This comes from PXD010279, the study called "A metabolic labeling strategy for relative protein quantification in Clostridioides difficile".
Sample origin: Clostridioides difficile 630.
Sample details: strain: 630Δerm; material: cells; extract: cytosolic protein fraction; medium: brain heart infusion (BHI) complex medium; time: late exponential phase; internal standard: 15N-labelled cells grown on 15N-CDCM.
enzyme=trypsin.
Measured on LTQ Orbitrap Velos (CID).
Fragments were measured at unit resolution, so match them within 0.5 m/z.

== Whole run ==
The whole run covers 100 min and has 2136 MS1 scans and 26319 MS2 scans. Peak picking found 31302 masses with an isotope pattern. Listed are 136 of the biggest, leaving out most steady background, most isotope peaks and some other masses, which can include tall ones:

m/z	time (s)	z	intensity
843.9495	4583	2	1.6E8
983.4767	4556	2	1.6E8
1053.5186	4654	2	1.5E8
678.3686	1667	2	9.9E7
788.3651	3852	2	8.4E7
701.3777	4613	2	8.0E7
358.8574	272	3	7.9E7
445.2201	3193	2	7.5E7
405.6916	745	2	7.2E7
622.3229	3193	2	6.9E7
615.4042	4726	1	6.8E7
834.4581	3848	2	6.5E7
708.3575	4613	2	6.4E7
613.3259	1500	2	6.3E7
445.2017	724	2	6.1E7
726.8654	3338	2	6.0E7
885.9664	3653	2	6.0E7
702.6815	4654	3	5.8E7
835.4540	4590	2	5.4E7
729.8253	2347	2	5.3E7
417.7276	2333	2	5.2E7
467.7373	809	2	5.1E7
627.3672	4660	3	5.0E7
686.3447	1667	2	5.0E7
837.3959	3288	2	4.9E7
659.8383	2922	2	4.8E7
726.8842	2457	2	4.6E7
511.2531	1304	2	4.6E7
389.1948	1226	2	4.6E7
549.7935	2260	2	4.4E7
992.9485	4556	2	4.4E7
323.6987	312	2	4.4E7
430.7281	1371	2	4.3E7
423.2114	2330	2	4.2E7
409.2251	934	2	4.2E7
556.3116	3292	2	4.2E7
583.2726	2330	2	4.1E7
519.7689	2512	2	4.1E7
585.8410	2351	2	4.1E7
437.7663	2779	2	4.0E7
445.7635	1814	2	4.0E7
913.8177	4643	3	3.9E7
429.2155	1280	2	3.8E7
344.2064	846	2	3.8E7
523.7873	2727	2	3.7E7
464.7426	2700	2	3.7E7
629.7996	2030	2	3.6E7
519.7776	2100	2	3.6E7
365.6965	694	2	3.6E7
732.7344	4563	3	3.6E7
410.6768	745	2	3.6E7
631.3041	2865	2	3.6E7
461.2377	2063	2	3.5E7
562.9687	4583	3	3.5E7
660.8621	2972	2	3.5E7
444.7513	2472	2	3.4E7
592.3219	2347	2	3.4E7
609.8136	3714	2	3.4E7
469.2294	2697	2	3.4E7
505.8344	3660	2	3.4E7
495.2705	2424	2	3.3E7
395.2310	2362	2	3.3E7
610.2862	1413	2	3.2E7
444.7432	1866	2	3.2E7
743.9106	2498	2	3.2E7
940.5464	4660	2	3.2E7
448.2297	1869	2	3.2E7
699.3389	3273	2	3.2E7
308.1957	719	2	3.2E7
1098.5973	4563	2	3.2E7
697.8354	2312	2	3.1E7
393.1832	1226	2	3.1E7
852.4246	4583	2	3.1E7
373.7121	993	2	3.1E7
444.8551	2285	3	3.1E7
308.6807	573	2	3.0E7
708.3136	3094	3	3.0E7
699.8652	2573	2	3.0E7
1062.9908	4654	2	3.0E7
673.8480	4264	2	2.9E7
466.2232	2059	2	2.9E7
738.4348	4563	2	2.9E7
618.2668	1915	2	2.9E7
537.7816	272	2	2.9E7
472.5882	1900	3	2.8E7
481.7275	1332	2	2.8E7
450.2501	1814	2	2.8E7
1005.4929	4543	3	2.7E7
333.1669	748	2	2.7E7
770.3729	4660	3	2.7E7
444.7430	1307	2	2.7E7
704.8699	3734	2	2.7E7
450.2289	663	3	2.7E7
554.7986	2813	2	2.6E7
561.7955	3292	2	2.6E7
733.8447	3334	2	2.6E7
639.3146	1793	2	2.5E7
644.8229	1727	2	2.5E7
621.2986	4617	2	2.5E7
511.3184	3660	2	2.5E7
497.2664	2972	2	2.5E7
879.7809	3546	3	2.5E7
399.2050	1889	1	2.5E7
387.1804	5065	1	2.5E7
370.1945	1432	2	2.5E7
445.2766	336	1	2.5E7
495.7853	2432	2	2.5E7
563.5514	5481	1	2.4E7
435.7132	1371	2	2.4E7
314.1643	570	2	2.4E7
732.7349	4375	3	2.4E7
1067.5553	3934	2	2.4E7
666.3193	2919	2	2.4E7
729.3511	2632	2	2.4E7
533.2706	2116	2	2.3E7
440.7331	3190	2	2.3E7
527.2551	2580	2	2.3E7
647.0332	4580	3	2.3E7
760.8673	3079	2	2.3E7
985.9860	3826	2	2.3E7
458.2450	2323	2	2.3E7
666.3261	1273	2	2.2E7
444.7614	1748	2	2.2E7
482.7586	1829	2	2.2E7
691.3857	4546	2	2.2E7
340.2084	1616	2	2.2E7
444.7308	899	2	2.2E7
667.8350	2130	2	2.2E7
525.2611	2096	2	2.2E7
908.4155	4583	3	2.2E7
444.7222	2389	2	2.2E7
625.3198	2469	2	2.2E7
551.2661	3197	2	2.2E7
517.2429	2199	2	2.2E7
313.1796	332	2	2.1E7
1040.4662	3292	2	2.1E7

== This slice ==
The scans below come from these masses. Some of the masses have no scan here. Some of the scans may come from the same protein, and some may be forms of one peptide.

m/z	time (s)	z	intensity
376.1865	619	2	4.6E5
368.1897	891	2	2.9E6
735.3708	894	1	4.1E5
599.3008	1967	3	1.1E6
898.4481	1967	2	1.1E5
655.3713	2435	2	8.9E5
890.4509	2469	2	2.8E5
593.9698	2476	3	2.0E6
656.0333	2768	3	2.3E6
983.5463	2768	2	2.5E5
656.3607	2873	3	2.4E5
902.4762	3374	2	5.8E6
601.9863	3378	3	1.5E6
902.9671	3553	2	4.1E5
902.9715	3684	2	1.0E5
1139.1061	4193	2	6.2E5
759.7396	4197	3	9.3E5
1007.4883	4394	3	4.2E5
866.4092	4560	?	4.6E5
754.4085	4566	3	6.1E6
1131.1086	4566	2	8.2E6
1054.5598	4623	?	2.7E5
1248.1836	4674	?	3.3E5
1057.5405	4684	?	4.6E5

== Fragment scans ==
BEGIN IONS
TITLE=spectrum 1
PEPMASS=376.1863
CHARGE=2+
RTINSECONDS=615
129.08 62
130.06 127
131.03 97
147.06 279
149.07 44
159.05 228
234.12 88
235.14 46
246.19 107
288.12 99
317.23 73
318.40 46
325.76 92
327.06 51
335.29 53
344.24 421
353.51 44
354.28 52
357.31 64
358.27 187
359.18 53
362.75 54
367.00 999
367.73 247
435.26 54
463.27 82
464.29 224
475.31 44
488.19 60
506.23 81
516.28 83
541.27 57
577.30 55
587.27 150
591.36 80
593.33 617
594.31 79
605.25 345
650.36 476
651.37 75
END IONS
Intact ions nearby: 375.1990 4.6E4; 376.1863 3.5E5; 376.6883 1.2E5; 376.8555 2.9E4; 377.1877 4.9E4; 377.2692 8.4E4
Identified fragments:
  367.00 precursor-H2O 2+
  593.33 y5
  650.36 y6
  605.25 b6
  147.06 y1
  159.05 b2
  464.29 y4
  587.27 b6-H2O
  130.06 y1-NH3
  246.19 y2
  288.12 b3
  325.76 y6 2+
  506.23 b5
  594.31 y5 13C
  651.37 y6 13C
  317.23 y3
  129.08 y1-H2O
  488.19 b5-H2O
  577.30 a6
  435.26 b4
Peptide: TGEM[Oxidation]AVK
ID confidence: 99%
Protein: ABC-type transport system, sugar-family extracellular solute-binding protein (CD630_08730, Q18A65)

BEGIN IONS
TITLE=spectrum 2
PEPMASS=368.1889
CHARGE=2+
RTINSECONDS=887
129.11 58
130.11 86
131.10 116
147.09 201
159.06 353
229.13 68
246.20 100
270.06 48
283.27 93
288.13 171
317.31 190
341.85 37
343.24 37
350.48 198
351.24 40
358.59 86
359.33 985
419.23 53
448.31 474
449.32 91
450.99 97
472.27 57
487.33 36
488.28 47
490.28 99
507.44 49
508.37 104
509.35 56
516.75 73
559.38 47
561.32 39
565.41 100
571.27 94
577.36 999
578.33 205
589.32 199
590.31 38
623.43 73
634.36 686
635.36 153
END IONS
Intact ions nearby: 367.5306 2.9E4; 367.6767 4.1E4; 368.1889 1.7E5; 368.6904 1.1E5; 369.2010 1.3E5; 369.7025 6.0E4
Relative to scan 1, this peptide measures about 15.99 Da lighter. Shared peaks include scan 1's b2, b3, y1, y2 and y3. Shifted by that mass: scan 1's b4 to 419.23, b5 to 490.28, b6 to 589.32, y4 to 448.31, y5 to 577.36.
Identified fragments:
  577.36 y5
  359.33 precursor-H2O 2+
  634.36 y6
  448.31 y4
  159.06 b2
  578.33 y5 13C
  147.09 y1
  589.32 b6
  317.31 y3
  288.13 b3
  635.36 y6 13C
  131.10 a2
  246.20 y2
  490.28 b5
  571.27 b6-H2O
  449.32 y4 13C
  130.11 y1-NH3
  229.13 y2-NH3
  129.11 y1-H2O
  472.27 b5-H2O
  419.23 b4
  270.06 b3-H2O
  559.38 y5-H2O
  561.32 a6
  590.31 b6 13C
Peptide: TGEMAVK
ID confidence: 99%
Protein: ABC-type transport system, sugar-family extracellular solute-binding protein (CD630_08730, Q18A65)

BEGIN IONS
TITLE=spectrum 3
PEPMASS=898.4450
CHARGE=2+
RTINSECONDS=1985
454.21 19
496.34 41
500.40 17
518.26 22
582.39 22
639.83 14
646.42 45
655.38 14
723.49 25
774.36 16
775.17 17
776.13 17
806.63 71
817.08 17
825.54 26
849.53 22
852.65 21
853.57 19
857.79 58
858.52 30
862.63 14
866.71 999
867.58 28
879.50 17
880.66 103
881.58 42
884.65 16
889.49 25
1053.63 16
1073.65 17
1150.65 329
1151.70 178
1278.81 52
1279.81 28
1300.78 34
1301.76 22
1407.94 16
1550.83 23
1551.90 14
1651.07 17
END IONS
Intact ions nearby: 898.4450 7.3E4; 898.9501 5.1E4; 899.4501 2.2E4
Identified fragments:
  1150.65 y10
  1151.70 y10 13C
  806.63 y14 2+
  1278.81 y11
  646.42 b6
  496.34 y4
  1300.78 b12
  1279.81 y11 13C
  825.54 b15 2+
  889.49 precursor-H2O 2+
  723.49 y6
  1550.83 b14
  1301.76 b12 13C
  518.26 b5
  852.65 y7
  1073.65 b10
  1551.90 b14 13C
Peptide: ALGM[Oxidation]EKPSNENISYVK
ID confidence: 99%
Protein: ABC-type transport system, sugar-family extracellular solute-binding protein (CD630_08730, Q18A65)

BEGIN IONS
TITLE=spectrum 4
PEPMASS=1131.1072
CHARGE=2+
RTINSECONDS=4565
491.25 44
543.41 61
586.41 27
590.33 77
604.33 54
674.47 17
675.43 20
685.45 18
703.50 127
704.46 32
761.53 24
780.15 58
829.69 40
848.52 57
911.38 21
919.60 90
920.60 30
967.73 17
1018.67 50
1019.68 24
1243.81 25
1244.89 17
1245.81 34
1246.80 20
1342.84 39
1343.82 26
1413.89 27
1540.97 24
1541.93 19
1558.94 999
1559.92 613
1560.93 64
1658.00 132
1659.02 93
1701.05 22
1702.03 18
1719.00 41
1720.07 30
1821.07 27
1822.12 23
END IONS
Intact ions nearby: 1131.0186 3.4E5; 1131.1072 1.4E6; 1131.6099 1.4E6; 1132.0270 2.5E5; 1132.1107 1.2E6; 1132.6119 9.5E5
Identified fragments:
  1558.94 y15
  1559.92 y15 13C
  1658.00 y16
  703.50 b6
  1659.02 y16 13C
  919.60 y9
  543.41 y5
  780.15 y15 2+
  848.52 y8
  604.33 b5
  1018.67 y10
  1719.00 b16
  829.69 y16 2+
  1245.81 y12
  704.46 b6 13C
  920.60 y9 13C
  1720.07 b16 13C
  586.41 b5-H2O
  1821.07 y17
  1413.89 b13
  1243.81 b11
  761.53 y7
  1019.68 y10 13C
  1540.97 y15-H2O
  1822.12 y17 13C
  1701.05 b16-H2O
  911.38 y17 2+
  1246.80 y12 13C
  675.43 a6
  685.45 b6-H2O
  1244.89 b11 13C
  674.47 y6
Peptide: IDVLYVPTDNLVASSMPIVSK
ID confidence: 99%
Protein: ABC-type transport system, sugar-family extracellular solute-binding protein (CD630_08730, Q18A65)

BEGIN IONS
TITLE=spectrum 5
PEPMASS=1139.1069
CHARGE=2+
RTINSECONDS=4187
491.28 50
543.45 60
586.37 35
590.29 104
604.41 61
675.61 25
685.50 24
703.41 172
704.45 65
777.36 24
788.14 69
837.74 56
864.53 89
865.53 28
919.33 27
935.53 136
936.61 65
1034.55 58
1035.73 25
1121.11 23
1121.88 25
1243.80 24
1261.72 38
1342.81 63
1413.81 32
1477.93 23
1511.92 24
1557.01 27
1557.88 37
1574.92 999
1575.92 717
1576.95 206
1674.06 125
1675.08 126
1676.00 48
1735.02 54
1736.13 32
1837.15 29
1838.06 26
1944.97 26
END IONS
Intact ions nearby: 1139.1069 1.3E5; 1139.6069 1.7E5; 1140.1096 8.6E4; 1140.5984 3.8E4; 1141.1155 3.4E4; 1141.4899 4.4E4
Against scan 4, this peptide measures about 16.00 Da heavier. Shared peaks include scan 4's b5, b6, b13 and y5. Moved by the same mass: scan 4's b16 to 1735.02, y7 to 777.36, y8 to 864.53, y9 to 935.53, y10 to 1034.55.
Identified fragments:
  1574.92 y15
  1575.92 y15 13C
  703.41 b6
  935.53 y9
  1675.08 y16 13C
  1674.06 y16
  864.53 y8
  788.14 y15 2+
  704.45 b6 13C
  936.61 y9 13C
  1342.81 b12
  604.41 b5
  543.45 y5
  1034.55 y10
  837.74 y16 2+
  1735.02 b16
  1261.72 y12
  1557.88 y15-NH3
  586.37 b5-H2O
  1736.13 b16 13C
  1413.81 b13
  1837.15 y17
  865.53 y8 13C
  1557.01 y15-H2O
  919.33 y17 2+
  1838.06 y17 13C
  1944.97 b18
  1035.73 y10 13C
  675.61 a6
  685.50 b6-H2O
  777.36 y7
  1477.93 y14
Peptide: IDVLYVPTDNLVASSM[Oxidation]PIVSK
ID confidence: 99%
Protein: ABC-type transport system, sugar-family extracellular solute-binding protein (CD630_08730, Q18A65)

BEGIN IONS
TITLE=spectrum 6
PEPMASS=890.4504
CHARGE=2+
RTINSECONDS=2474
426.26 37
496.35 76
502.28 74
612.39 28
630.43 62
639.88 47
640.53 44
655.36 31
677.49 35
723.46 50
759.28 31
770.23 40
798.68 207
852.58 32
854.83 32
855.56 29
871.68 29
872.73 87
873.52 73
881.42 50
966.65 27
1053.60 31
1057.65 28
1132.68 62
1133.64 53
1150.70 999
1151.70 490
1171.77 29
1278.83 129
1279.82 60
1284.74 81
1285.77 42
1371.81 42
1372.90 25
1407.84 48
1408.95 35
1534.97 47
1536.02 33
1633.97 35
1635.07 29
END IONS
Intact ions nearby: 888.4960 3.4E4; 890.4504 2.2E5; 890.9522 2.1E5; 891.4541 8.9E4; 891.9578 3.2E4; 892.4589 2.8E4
Against scan 3, the neutral mass is about 15.99 Da lighter. Recurring here: scan 3's y4, y6, y7, y10 and y11. Moved by the same mass: that scan's b5 to 502.28, b6 to 630.43, b10 to 1057.65, b12 to 1284.74, b14 to 1534.97.
Identified fragments:
  1150.70 y10
  1151.70 y10 13C
  798.68 y14 2+
  1278.83 y11
  1284.74 b12
  496.35 y4
  502.28 b5
  1132.68 y10-H2O
  630.43 b6
  1279.82 y11 13C
  723.46 y6
  1407.84 y12
  1534.97 b14
  639.88 y11 2+
  1285.77 b12 13C
  1371.81 b13
  770.23 y13 2+
  1633.97 b15
  1408.95 y12 13C
  1536.02 b14 13C
  852.58 y7
  1053.60 y9
  1635.07 b15 13C
  1171.77 b11
  612.39 b6-H2O
  1057.65 b10
  966.65 y8
  1372.90 b13 13C
Peptide: ALGMEKPSNENISYVK
ID confidence: 99%
Protein: ABC-type transport system, sugar-family extracellular solute-binding protein (CD630_08730, Q18A65)

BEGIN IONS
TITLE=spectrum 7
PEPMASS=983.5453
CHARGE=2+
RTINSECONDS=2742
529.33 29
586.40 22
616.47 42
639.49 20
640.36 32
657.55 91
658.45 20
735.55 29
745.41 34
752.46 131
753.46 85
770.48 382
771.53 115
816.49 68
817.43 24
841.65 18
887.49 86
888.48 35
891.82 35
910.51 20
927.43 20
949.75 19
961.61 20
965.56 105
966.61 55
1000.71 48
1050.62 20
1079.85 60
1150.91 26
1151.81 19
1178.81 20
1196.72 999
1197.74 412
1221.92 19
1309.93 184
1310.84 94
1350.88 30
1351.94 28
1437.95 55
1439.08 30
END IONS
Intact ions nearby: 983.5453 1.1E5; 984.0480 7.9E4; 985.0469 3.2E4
Identified fragments:
  1196.72 y12
  1197.74 y12 13C
  770.48 b7
  1309.93 y13
  752.46 b7-H2O
  771.53 b7 13C
  1310.84 y13 13C
  657.55 b6
  887.49 y9
  816.49 y8
  1079.85 b10
  1000.71 y10
  616.47 y6
  888.48 y9 13C
  891.82 y17 2+
  745.41 y7
  640.36 b6-NH3
  1350.88 b13
  1351.94 b13 13C
  1150.91 b11
  817.43 y8 13C
  658.45 b6 13C
  927.43 y18 2+
  639.49 b6-H2O
  1178.81 y12-H2O
  1151.81 b11 13C
  1221.92 b12
Peptide: IATENKIPVIAAESGPVEK
ID confidence: 99%
Protein: ABC-type transport system, sugar-family extracellular solute-binding protein (CD630_08730, Q18A65)

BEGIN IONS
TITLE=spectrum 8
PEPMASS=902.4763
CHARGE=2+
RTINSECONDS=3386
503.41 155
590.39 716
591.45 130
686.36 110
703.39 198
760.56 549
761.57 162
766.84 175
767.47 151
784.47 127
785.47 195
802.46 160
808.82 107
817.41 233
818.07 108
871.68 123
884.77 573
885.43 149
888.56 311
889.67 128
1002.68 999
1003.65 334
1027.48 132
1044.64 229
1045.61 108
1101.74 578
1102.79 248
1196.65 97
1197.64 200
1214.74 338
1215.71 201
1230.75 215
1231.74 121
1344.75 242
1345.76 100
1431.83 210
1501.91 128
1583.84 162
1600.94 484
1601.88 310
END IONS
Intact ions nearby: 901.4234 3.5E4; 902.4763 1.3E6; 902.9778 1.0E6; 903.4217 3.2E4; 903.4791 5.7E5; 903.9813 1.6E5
Identified fragments:
  1002.68 y10
  590.39 y6
  1101.74 y11
  760.56 y8
  1600.94 b16
  1214.74 b12
  1003.65 y10 13C
  888.56 y9
  1601.88 b16 13C
  1102.79 y11 13C
  1344.75 y13
  817.41 y16 2+
  1044.64 b10
  1230.75 y12
  1431.83 y14
  1215.71 b12 13C
  1197.64 b12-NH3
  703.39 b7
  785.47 b8-NH3
  1583.84 b16-NH3
  761.57 y8 13C
  802.46 b8
  503.41 y5
  1027.48 b10-NH3
  591.45 y6 13C
  889.67 y9 13C
  1501.91 b15
  784.47 b8-H2O
  1231.74 y12 13C
  686.36 b7-NH3
  1045.61 b10 13C
  1345.76 y13 13C
  1196.65 b12-H2O
Peptide: GITTSNEVNQGISSLVGK
ID confidence: 99%
Protein: ABC-type transport system, sugar-family extracellular solute-binding protein (CD630_08730, Q18A65)

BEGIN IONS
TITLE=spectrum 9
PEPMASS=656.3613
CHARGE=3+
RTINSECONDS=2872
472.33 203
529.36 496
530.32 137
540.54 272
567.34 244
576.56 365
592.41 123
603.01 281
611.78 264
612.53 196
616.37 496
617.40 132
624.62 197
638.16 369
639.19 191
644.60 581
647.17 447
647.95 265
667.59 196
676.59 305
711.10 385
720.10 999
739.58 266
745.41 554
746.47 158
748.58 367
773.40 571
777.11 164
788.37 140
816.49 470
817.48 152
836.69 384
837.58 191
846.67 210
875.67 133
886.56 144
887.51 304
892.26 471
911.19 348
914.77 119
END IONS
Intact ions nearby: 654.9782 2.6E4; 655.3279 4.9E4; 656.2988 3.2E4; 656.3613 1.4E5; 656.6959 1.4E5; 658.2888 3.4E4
Against scan 7, the neutral mass is about 0.99 Da heavier. Recurring here: scan 7's y6, y7, y8, y9 and y17 2+.
Identified fragments:
  720.10 b14 2+
  745.41 y7
  616.37 y6
  529.36 y5
  892.26 y17 2+
  816.49 y8
  748.58 b15 2+
  576.56 b11 2+
  911.19 b18 2+
  676.59 b13 2+
  887.51 y9
  603.01 b12-H2O 2+
  739.58 b15-H2O 2+
  567.34 b11-H2O 2+
  846.67 b17 2+
  472.33 y4
  667.59 b13-H2O 2+
  777.11 y15 2+
  746.47 y7 13C
  817.48 y8 13C
  617.40 y6 13C
Peptide: IATEN[Deamidated]KIPVIAAESGPVEK
ID confidence: 95%
Protein: ABC-type transport system, sugar-family extracellular solute-binding protein (CD630_08730, Q18A65)

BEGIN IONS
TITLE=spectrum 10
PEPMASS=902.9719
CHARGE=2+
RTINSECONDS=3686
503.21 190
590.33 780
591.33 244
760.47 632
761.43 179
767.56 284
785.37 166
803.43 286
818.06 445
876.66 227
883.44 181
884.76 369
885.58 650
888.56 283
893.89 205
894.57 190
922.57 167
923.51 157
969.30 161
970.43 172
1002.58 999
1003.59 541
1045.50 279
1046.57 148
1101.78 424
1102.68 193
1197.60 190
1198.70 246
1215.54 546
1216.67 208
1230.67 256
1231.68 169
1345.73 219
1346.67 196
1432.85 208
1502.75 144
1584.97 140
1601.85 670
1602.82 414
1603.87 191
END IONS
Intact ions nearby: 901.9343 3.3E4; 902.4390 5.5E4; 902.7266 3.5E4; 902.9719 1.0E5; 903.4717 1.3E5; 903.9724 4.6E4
Against scan 8, this peptide measures about 0.99 Da heavier. Shared peaks include that scan's y5, y6, y8, y9, y10, y11 and y12.
Identified fragments:
  1002.58 y10
  590.33 y6
  1601.85 b16
  760.47 y8
  1215.54 b12
  1003.59 y10 13C
  818.06 y16 2+
  1101.78 y11
  1602.82 b16 13C
  803.43 b8
  767.56 y15 2+
  888.56 y9
  1045.50 b10
  1230.67 y12
  591.33 y6 13C
  1345.73 y13
  1432.85 y14
  1216.67 b12 13C
  893.89 precursor-H2O 2+
  1346.67 y13 13C
  1102.68 y11 13C
  503.21 y5
  1197.60 b12-H2O
  761.43 y8 13C
  1231.68 y12 13C
  785.37 b8-H2O
  1046.57 b10 13C
  1502.75 b15
Peptide: GITTSN[Deamidated]EVNQGISSLVGK
ID confidence: 95%
Protein: ABC-type transport system, sugar-family extracellular solute-binding protein (CD630_08730, Q18A65)

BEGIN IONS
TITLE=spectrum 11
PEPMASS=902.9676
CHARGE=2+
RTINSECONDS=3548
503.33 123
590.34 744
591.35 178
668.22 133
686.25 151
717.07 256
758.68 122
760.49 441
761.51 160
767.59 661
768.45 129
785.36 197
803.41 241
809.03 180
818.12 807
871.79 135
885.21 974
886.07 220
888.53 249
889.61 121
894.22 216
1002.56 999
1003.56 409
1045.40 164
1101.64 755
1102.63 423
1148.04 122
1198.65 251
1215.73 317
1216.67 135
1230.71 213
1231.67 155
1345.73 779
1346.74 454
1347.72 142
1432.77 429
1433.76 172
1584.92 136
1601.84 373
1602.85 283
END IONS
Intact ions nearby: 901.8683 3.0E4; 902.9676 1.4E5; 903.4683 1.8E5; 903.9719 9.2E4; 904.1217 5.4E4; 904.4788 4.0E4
Same precursor as scan 10, but 2 min earlier. Recurring here: that scan's y9, y10, y11, y12, y13, y14, y15 2+ and y16 2+.
Identified fragments:
  1002.56 y10
  818.12 y16 2+
  1345.73 y13
  1101.64 y11
  590.34 y6
  767.59 y15 2+
  1346.74 y13 13C
  760.49 y8
  1432.77 y14
  1003.56 y10 13C
  1601.84 b16
  1215.73 b12
  1602.85 b16 13C
  717.07 y14 2+
  1198.65 b12-NH3
  888.53 y9
  803.41 b8
  894.22 precursor-H2O 2+
  1230.71 y12
  785.36 b8-H2O
  809.03 y16-H2O 2+
  591.35 y6 13C
  1433.76 y14 13C
  1045.40 b10
  761.51 y8 13C
  1231.67 y12 13C
  686.25 b7-H2O
  1216.67 b12 13C
  503.33 y5
  889.61 y9 13C
Peptide: GITTSN[Deamidated]EVNQGISSLVGK
ID confidence: 95%
Protein: ABC-type transport system, sugar-family extracellular solute-binding protein (CD630_08730, Q18A65)

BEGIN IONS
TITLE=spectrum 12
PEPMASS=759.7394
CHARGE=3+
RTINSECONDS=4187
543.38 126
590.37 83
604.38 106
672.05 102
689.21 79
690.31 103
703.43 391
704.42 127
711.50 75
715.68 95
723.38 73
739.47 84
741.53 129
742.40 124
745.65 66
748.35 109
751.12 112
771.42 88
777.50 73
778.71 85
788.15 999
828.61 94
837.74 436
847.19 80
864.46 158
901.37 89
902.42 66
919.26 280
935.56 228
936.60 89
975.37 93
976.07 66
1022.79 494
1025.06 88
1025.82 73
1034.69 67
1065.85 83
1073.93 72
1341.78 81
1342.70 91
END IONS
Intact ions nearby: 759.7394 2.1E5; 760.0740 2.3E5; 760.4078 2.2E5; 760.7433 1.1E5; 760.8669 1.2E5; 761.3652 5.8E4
The same neutral mass as scan 5, at another charge and at about the same time. Shared peaks include that scan's y5, y7, y8, y9, y10, y15 2+, y16 2+ and y17 2+.
Identified fragments:
  788.15 y15 2+
  1022.79 b19 2+
  837.74 y16 2+
  703.43 b6
  919.26 y17 2+
  935.56 y9
  864.46 y8
  704.42 b6 13C
  543.38 y5
  751.12 b14 2+
  604.38 b5
  690.31 y6
  672.05 b12 2+
  828.61 y16-H2O 2+
  975.37 y18 2+
  1342.70 b12
  936.60 y9 13C
  901.37 b8
  1025.06 y19 2+
  739.47 y14 2+
  689.21 y13 2+
  777.50 y7
  1034.69 y10
Peptide: IDVLYVPTDNLVASSM[Oxidation]PIVSK
ID confidence: 99%
Protein: ABC-type transport system, sugar-family extracellular solute-binding protein (CD630_08730, Q18A65)

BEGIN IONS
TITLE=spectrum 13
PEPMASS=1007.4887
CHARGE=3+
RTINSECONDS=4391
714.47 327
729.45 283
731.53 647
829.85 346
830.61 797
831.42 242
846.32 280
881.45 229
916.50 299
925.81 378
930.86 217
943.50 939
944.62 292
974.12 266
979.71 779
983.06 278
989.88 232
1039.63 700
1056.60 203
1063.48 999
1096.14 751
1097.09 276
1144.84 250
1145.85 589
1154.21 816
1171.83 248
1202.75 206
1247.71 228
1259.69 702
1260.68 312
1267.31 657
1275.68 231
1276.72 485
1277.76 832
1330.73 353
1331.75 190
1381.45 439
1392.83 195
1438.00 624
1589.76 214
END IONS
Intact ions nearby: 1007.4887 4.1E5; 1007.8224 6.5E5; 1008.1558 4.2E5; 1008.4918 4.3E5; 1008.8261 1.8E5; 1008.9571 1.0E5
Identified fragments:
  1063.48 b10
  943.50 y8
  1154.21 y21 2+
  830.61 y7
  979.71 y18 2+
  1096.14 b21 2+
  1259.69 b12
  1039.63 b20 2+
  1267.31 b24 2+
  731.53 y6
  1438.00 b27 2+
  1145.85 b22 2+
  1381.45 b26 2+
  925.81 b18 2+
  1330.73 b13
  714.47 b7
  1260.68 b12 13C
  916.50 b9
  944.62 y8 13C
  846.32 y15 2+
  983.06 b19 2+
  974.12 b19-H2O 2+
  1171.83 y10
  831.42 y7 13C
  881.45 y16 2+
  930.86 y17 2+
  1589.76 y14
  1202.75 b23 2+
  1056.60 y9
  1331.75 b13 13C
Peptide: ILN[Deamidated]GESVSDM[Oxidation]PVATSDDTDIIVNEDILK
ID confidence: 75%
Protein: ABC-type transport system, sugar-family extracellular solute-binding protein (CD630_08730, Q18A65), if the peptide is right

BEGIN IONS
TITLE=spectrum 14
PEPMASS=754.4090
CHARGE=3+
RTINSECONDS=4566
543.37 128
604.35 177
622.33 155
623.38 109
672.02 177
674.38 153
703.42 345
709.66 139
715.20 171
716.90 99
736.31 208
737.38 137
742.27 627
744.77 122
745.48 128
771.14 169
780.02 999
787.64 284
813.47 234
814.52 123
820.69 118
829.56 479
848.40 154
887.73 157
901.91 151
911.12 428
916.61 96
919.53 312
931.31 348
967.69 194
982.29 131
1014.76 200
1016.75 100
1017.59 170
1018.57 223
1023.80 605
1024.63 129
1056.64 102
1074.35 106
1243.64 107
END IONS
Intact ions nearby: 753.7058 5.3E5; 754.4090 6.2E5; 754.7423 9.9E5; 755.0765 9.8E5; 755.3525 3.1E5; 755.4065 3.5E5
The same neutral mass as scan 4, at another charge and at about the same time. Recurring here: scan 4's y5, y6, y8, y9, y10, y15 2+, y16 2+ and y17 2+.
Identified fragments:
  780.02 y15 2+
  829.56 y16 2+
  911.12 y17 2+
  703.42 b6
  919.53 y9
  1018.57 y10
  1014.76 b19 2+
  967.69 y18 2+
  604.35 b5
  672.02 b12 2+ or y13-H2O 2+
  622.33 b11 2+
  848.40 y8
  674.38 y6
  543.37 y5
  1243.64 b11
Peptide: IDVLYVPTDNLVASSMPIVSK
ID confidence: 99%
Protein: ABC-type transport system, sugar-family extracellular solute-binding protein (CD630_08730, Q18A65)

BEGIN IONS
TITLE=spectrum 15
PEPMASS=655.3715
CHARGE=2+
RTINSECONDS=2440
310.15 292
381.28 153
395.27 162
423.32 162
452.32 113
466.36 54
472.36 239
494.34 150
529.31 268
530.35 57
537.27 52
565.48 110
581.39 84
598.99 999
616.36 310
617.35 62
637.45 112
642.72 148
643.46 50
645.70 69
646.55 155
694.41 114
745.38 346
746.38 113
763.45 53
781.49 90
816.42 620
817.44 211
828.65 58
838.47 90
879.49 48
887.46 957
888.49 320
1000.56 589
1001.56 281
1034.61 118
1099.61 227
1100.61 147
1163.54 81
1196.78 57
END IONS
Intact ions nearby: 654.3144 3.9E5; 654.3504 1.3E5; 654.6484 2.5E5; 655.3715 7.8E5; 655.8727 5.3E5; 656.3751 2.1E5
Compared with scan 7, the neutral mass is about 656.35 Da lighter. Shared peaks include scan 7's y6, y7, y8, y9, y10 and y12. Moved by the same mass, divided by the ion's charge: that scan's b10 to 423.32 (b4 here), b11 to 494.34 (b5 here), b12 to 565.48 (b6 here), b13 to 694.41 (b7 here), y18 2+ to 598.99 (y12 2+ here).
Identified fragments:
  598.99 y12 2+
  887.46 y9
  816.42 y8
  1000.56 y10
  745.38 y7
  888.49 y9 13C
  616.36 y6
  310.15 b3
  1001.56 y10 13C
  529.31 y5
  472.36 y4
  1099.61 y11
  817.44 y8 13C
  395.27 a4
  423.32 b4
  646.55 precursor-H2O 2+
  494.34 b5
  1100.61 y11 13C
  1034.61 b11
  694.41 b7
  746.38 y7 13C
  565.48 b6
  781.49 b8
  838.47 b9
  1163.54 b12
  617.35 y6 13C
  1196.78 y12
  530.35 y5 13C
  466.36 a5
  763.45 b8-H2O
Peptide: IPVIAAESGPVEK
ID confidence: 99%
Protein: ABC-type transport system, sugar-family extracellular solute-binding protein (CD630_08730, Q18A65)

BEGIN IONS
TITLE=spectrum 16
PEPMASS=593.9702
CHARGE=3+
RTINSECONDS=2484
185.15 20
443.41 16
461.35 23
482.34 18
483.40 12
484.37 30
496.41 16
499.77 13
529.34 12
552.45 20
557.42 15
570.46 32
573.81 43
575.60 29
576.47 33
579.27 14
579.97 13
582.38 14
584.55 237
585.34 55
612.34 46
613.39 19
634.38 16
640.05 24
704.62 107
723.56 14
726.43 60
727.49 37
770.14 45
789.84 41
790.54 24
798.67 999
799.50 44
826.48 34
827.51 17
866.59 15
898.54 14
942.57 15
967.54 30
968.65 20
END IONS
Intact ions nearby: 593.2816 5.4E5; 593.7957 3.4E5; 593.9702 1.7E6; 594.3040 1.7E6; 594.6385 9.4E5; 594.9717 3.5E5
The same neutral mass as scan 6, in a different charge state and at about the same time. Recurring here: that scan's y11 2+, y13 2+ and y14 2+.
Identified fragments:
  798.67 y14 2+
  704.62 y12 2+
  612.34 b6-H2O
  770.14 y13 2+
  570.46 y15 3+
  640.05 y11 2+
  185.15 b2
  613.39 b6-H2O 13C
Peptide: ALGMEKPSNENISYVK
ID confidence: 99%
Protein: ABC-type transport system, sugar-family extracellular solute-binding protein (CD630_08730, Q18A65)

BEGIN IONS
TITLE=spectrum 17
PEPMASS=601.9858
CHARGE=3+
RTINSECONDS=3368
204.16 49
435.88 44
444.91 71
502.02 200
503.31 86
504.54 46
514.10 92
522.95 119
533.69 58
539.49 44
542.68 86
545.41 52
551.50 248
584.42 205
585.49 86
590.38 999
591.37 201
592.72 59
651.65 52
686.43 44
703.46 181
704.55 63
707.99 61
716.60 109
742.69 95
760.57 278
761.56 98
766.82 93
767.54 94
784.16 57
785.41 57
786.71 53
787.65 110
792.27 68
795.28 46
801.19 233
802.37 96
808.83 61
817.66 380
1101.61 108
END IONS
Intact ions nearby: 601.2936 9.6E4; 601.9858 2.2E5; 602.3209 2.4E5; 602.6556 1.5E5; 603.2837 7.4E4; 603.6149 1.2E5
The same neutral mass as scan 8, at another charge and at about the same time. The peaks in common include scan 8's y5, y6, y8 and y16 2+.
Identified fragments:
  590.38 y6
  817.66 y16 2+
  760.57 y8
  551.50 y11 2+ or b11 2+
  801.19 b16 2+
  591.37 y6 13C
  502.02 y10 2+
  703.46 y7
  522.95 b10 2+
  716.60 y14 2+
  1101.61 y11 or b11
  761.56 y8 13C
  742.69 b15-H2O 2+
  766.82 y15 2+
  503.31 y5
  444.91 y9 2+
  704.55 y7 13C
  785.41 b8-NH3
  204.16 y2
  435.88 y9-H2O 2+
Peptide: GITTSNEVNQGISSLVGK
ID confidence: 99%
Protein: ABC-type transport system, sugar-family extracellular solute-binding protein (CD630_08730, Q18A65)

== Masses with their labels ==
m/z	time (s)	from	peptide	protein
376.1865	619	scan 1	TGEM[Oxidation]AVK	ABC-type transport system, sugar-family extracellular solute-binding protein (Q18A65)
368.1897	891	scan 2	TGEMAVK	ABC-type transport system, sugar-family extracellular solute-binding protein (Q18A65)
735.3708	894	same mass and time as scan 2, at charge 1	TGEMAVK	ABC-type transport system, sugar-family extracellular solute-binding protein (Q18A65)
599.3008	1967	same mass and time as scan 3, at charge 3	ALGM[Oxidation]EKPSNENISYVK	ABC-type transport system, sugar-family extracellular solute-binding protein (Q18A65)
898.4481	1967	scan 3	ALGM[Oxidation]EKPSNENISYVK	ABC-type transport system, sugar-family extracellular solute-binding protein (Q18A65)
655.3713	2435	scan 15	IPVIAAESGPVEK	ABC-type transport system, sugar-family extracellular solute-binding protein (Q18A65)
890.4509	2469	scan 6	ALGMEKPSNENISYVK	ABC-type transport system, sugar-family extracellular solute-binding protein (Q18A65)
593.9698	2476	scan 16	ALGMEKPSNENISYVK	ABC-type transport system, sugar-family extracellular solute-binding protein (Q18A65)
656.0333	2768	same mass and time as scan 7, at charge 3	IATENKIPVIAAESGPVEK	ABC-type transport system, sugar-family extracellular solute-binding protein (Q18A65)
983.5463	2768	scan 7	IATENKIPVIAAESGPVEK	ABC-type transport system, sugar-family extracellular solute-binding protein (Q18A65)
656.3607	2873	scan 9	IATEN[Deamidated]KIPVIAAESGPVEK	ABC-type transport system, sugar-family extracellular solute-binding protein (Q18A65)
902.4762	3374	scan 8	GITTSNEVNQGISSLVGK	ABC-type transport system, sugar-family extracellular solute-binding protein (Q18A65)
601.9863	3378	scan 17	GITTSNEVNQGISSLVGK	ABC-type transport system, sugar-family extracellular solute-binding protein (Q18A65)
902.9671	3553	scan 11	GITTSN[Deamidated]EVNQGISSLVGK	ABC-type transport system, sugar-family extracellular solute-binding protein (Q18A65)
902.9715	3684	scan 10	GITTSN[Deamidated]EVNQGISSLVGK	ABC-type transport system, sugar-family extracellular solute-binding protein (Q18A65)
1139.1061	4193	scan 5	IDVLYVPTDNLVASSM[Oxidation]PIVSK	ABC-type transport system, sugar-family extracellular solute-binding protein (Q18A65)
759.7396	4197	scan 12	IDVLYVPTDNLVASSM[Oxidation]PIVSK	ABC-type transport system, sugar-family extracellular solute-binding protein (Q18A65)
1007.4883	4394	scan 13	ILN[Deamidated]GESVSDM[Oxidation]PVATSDDTDIIVNEDILK (uncertain)	ABC-type transport system, sugar-family extracellular solute-binding protein (Q18A65), if the peptide is right
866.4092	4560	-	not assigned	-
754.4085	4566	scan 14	IDVLYVPTDNLVASSMPIVSK	ABC-type transport system, sugar-family extracellular solute-binding protein (Q18A65)
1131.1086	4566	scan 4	IDVLYVPTDNLVASSMPIVSK	ABC-type transport system, sugar-family extracellular solute-binding protein (Q18A65)
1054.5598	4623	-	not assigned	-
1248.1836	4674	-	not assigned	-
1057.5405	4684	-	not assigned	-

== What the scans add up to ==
- Scans 1, 2, 3, 4, 5, 6, 7, 8, 9, 10, 11, 12, 14, 15, 16 and 17: 6 peptides of ABC-type transport system, sugar-family extracellular solute-binding protein (CD630_08730, Q18A65). These scans cover residues 212-269, 286-292 and 321-336 of its 340 residues. Scan 13 may belong here too.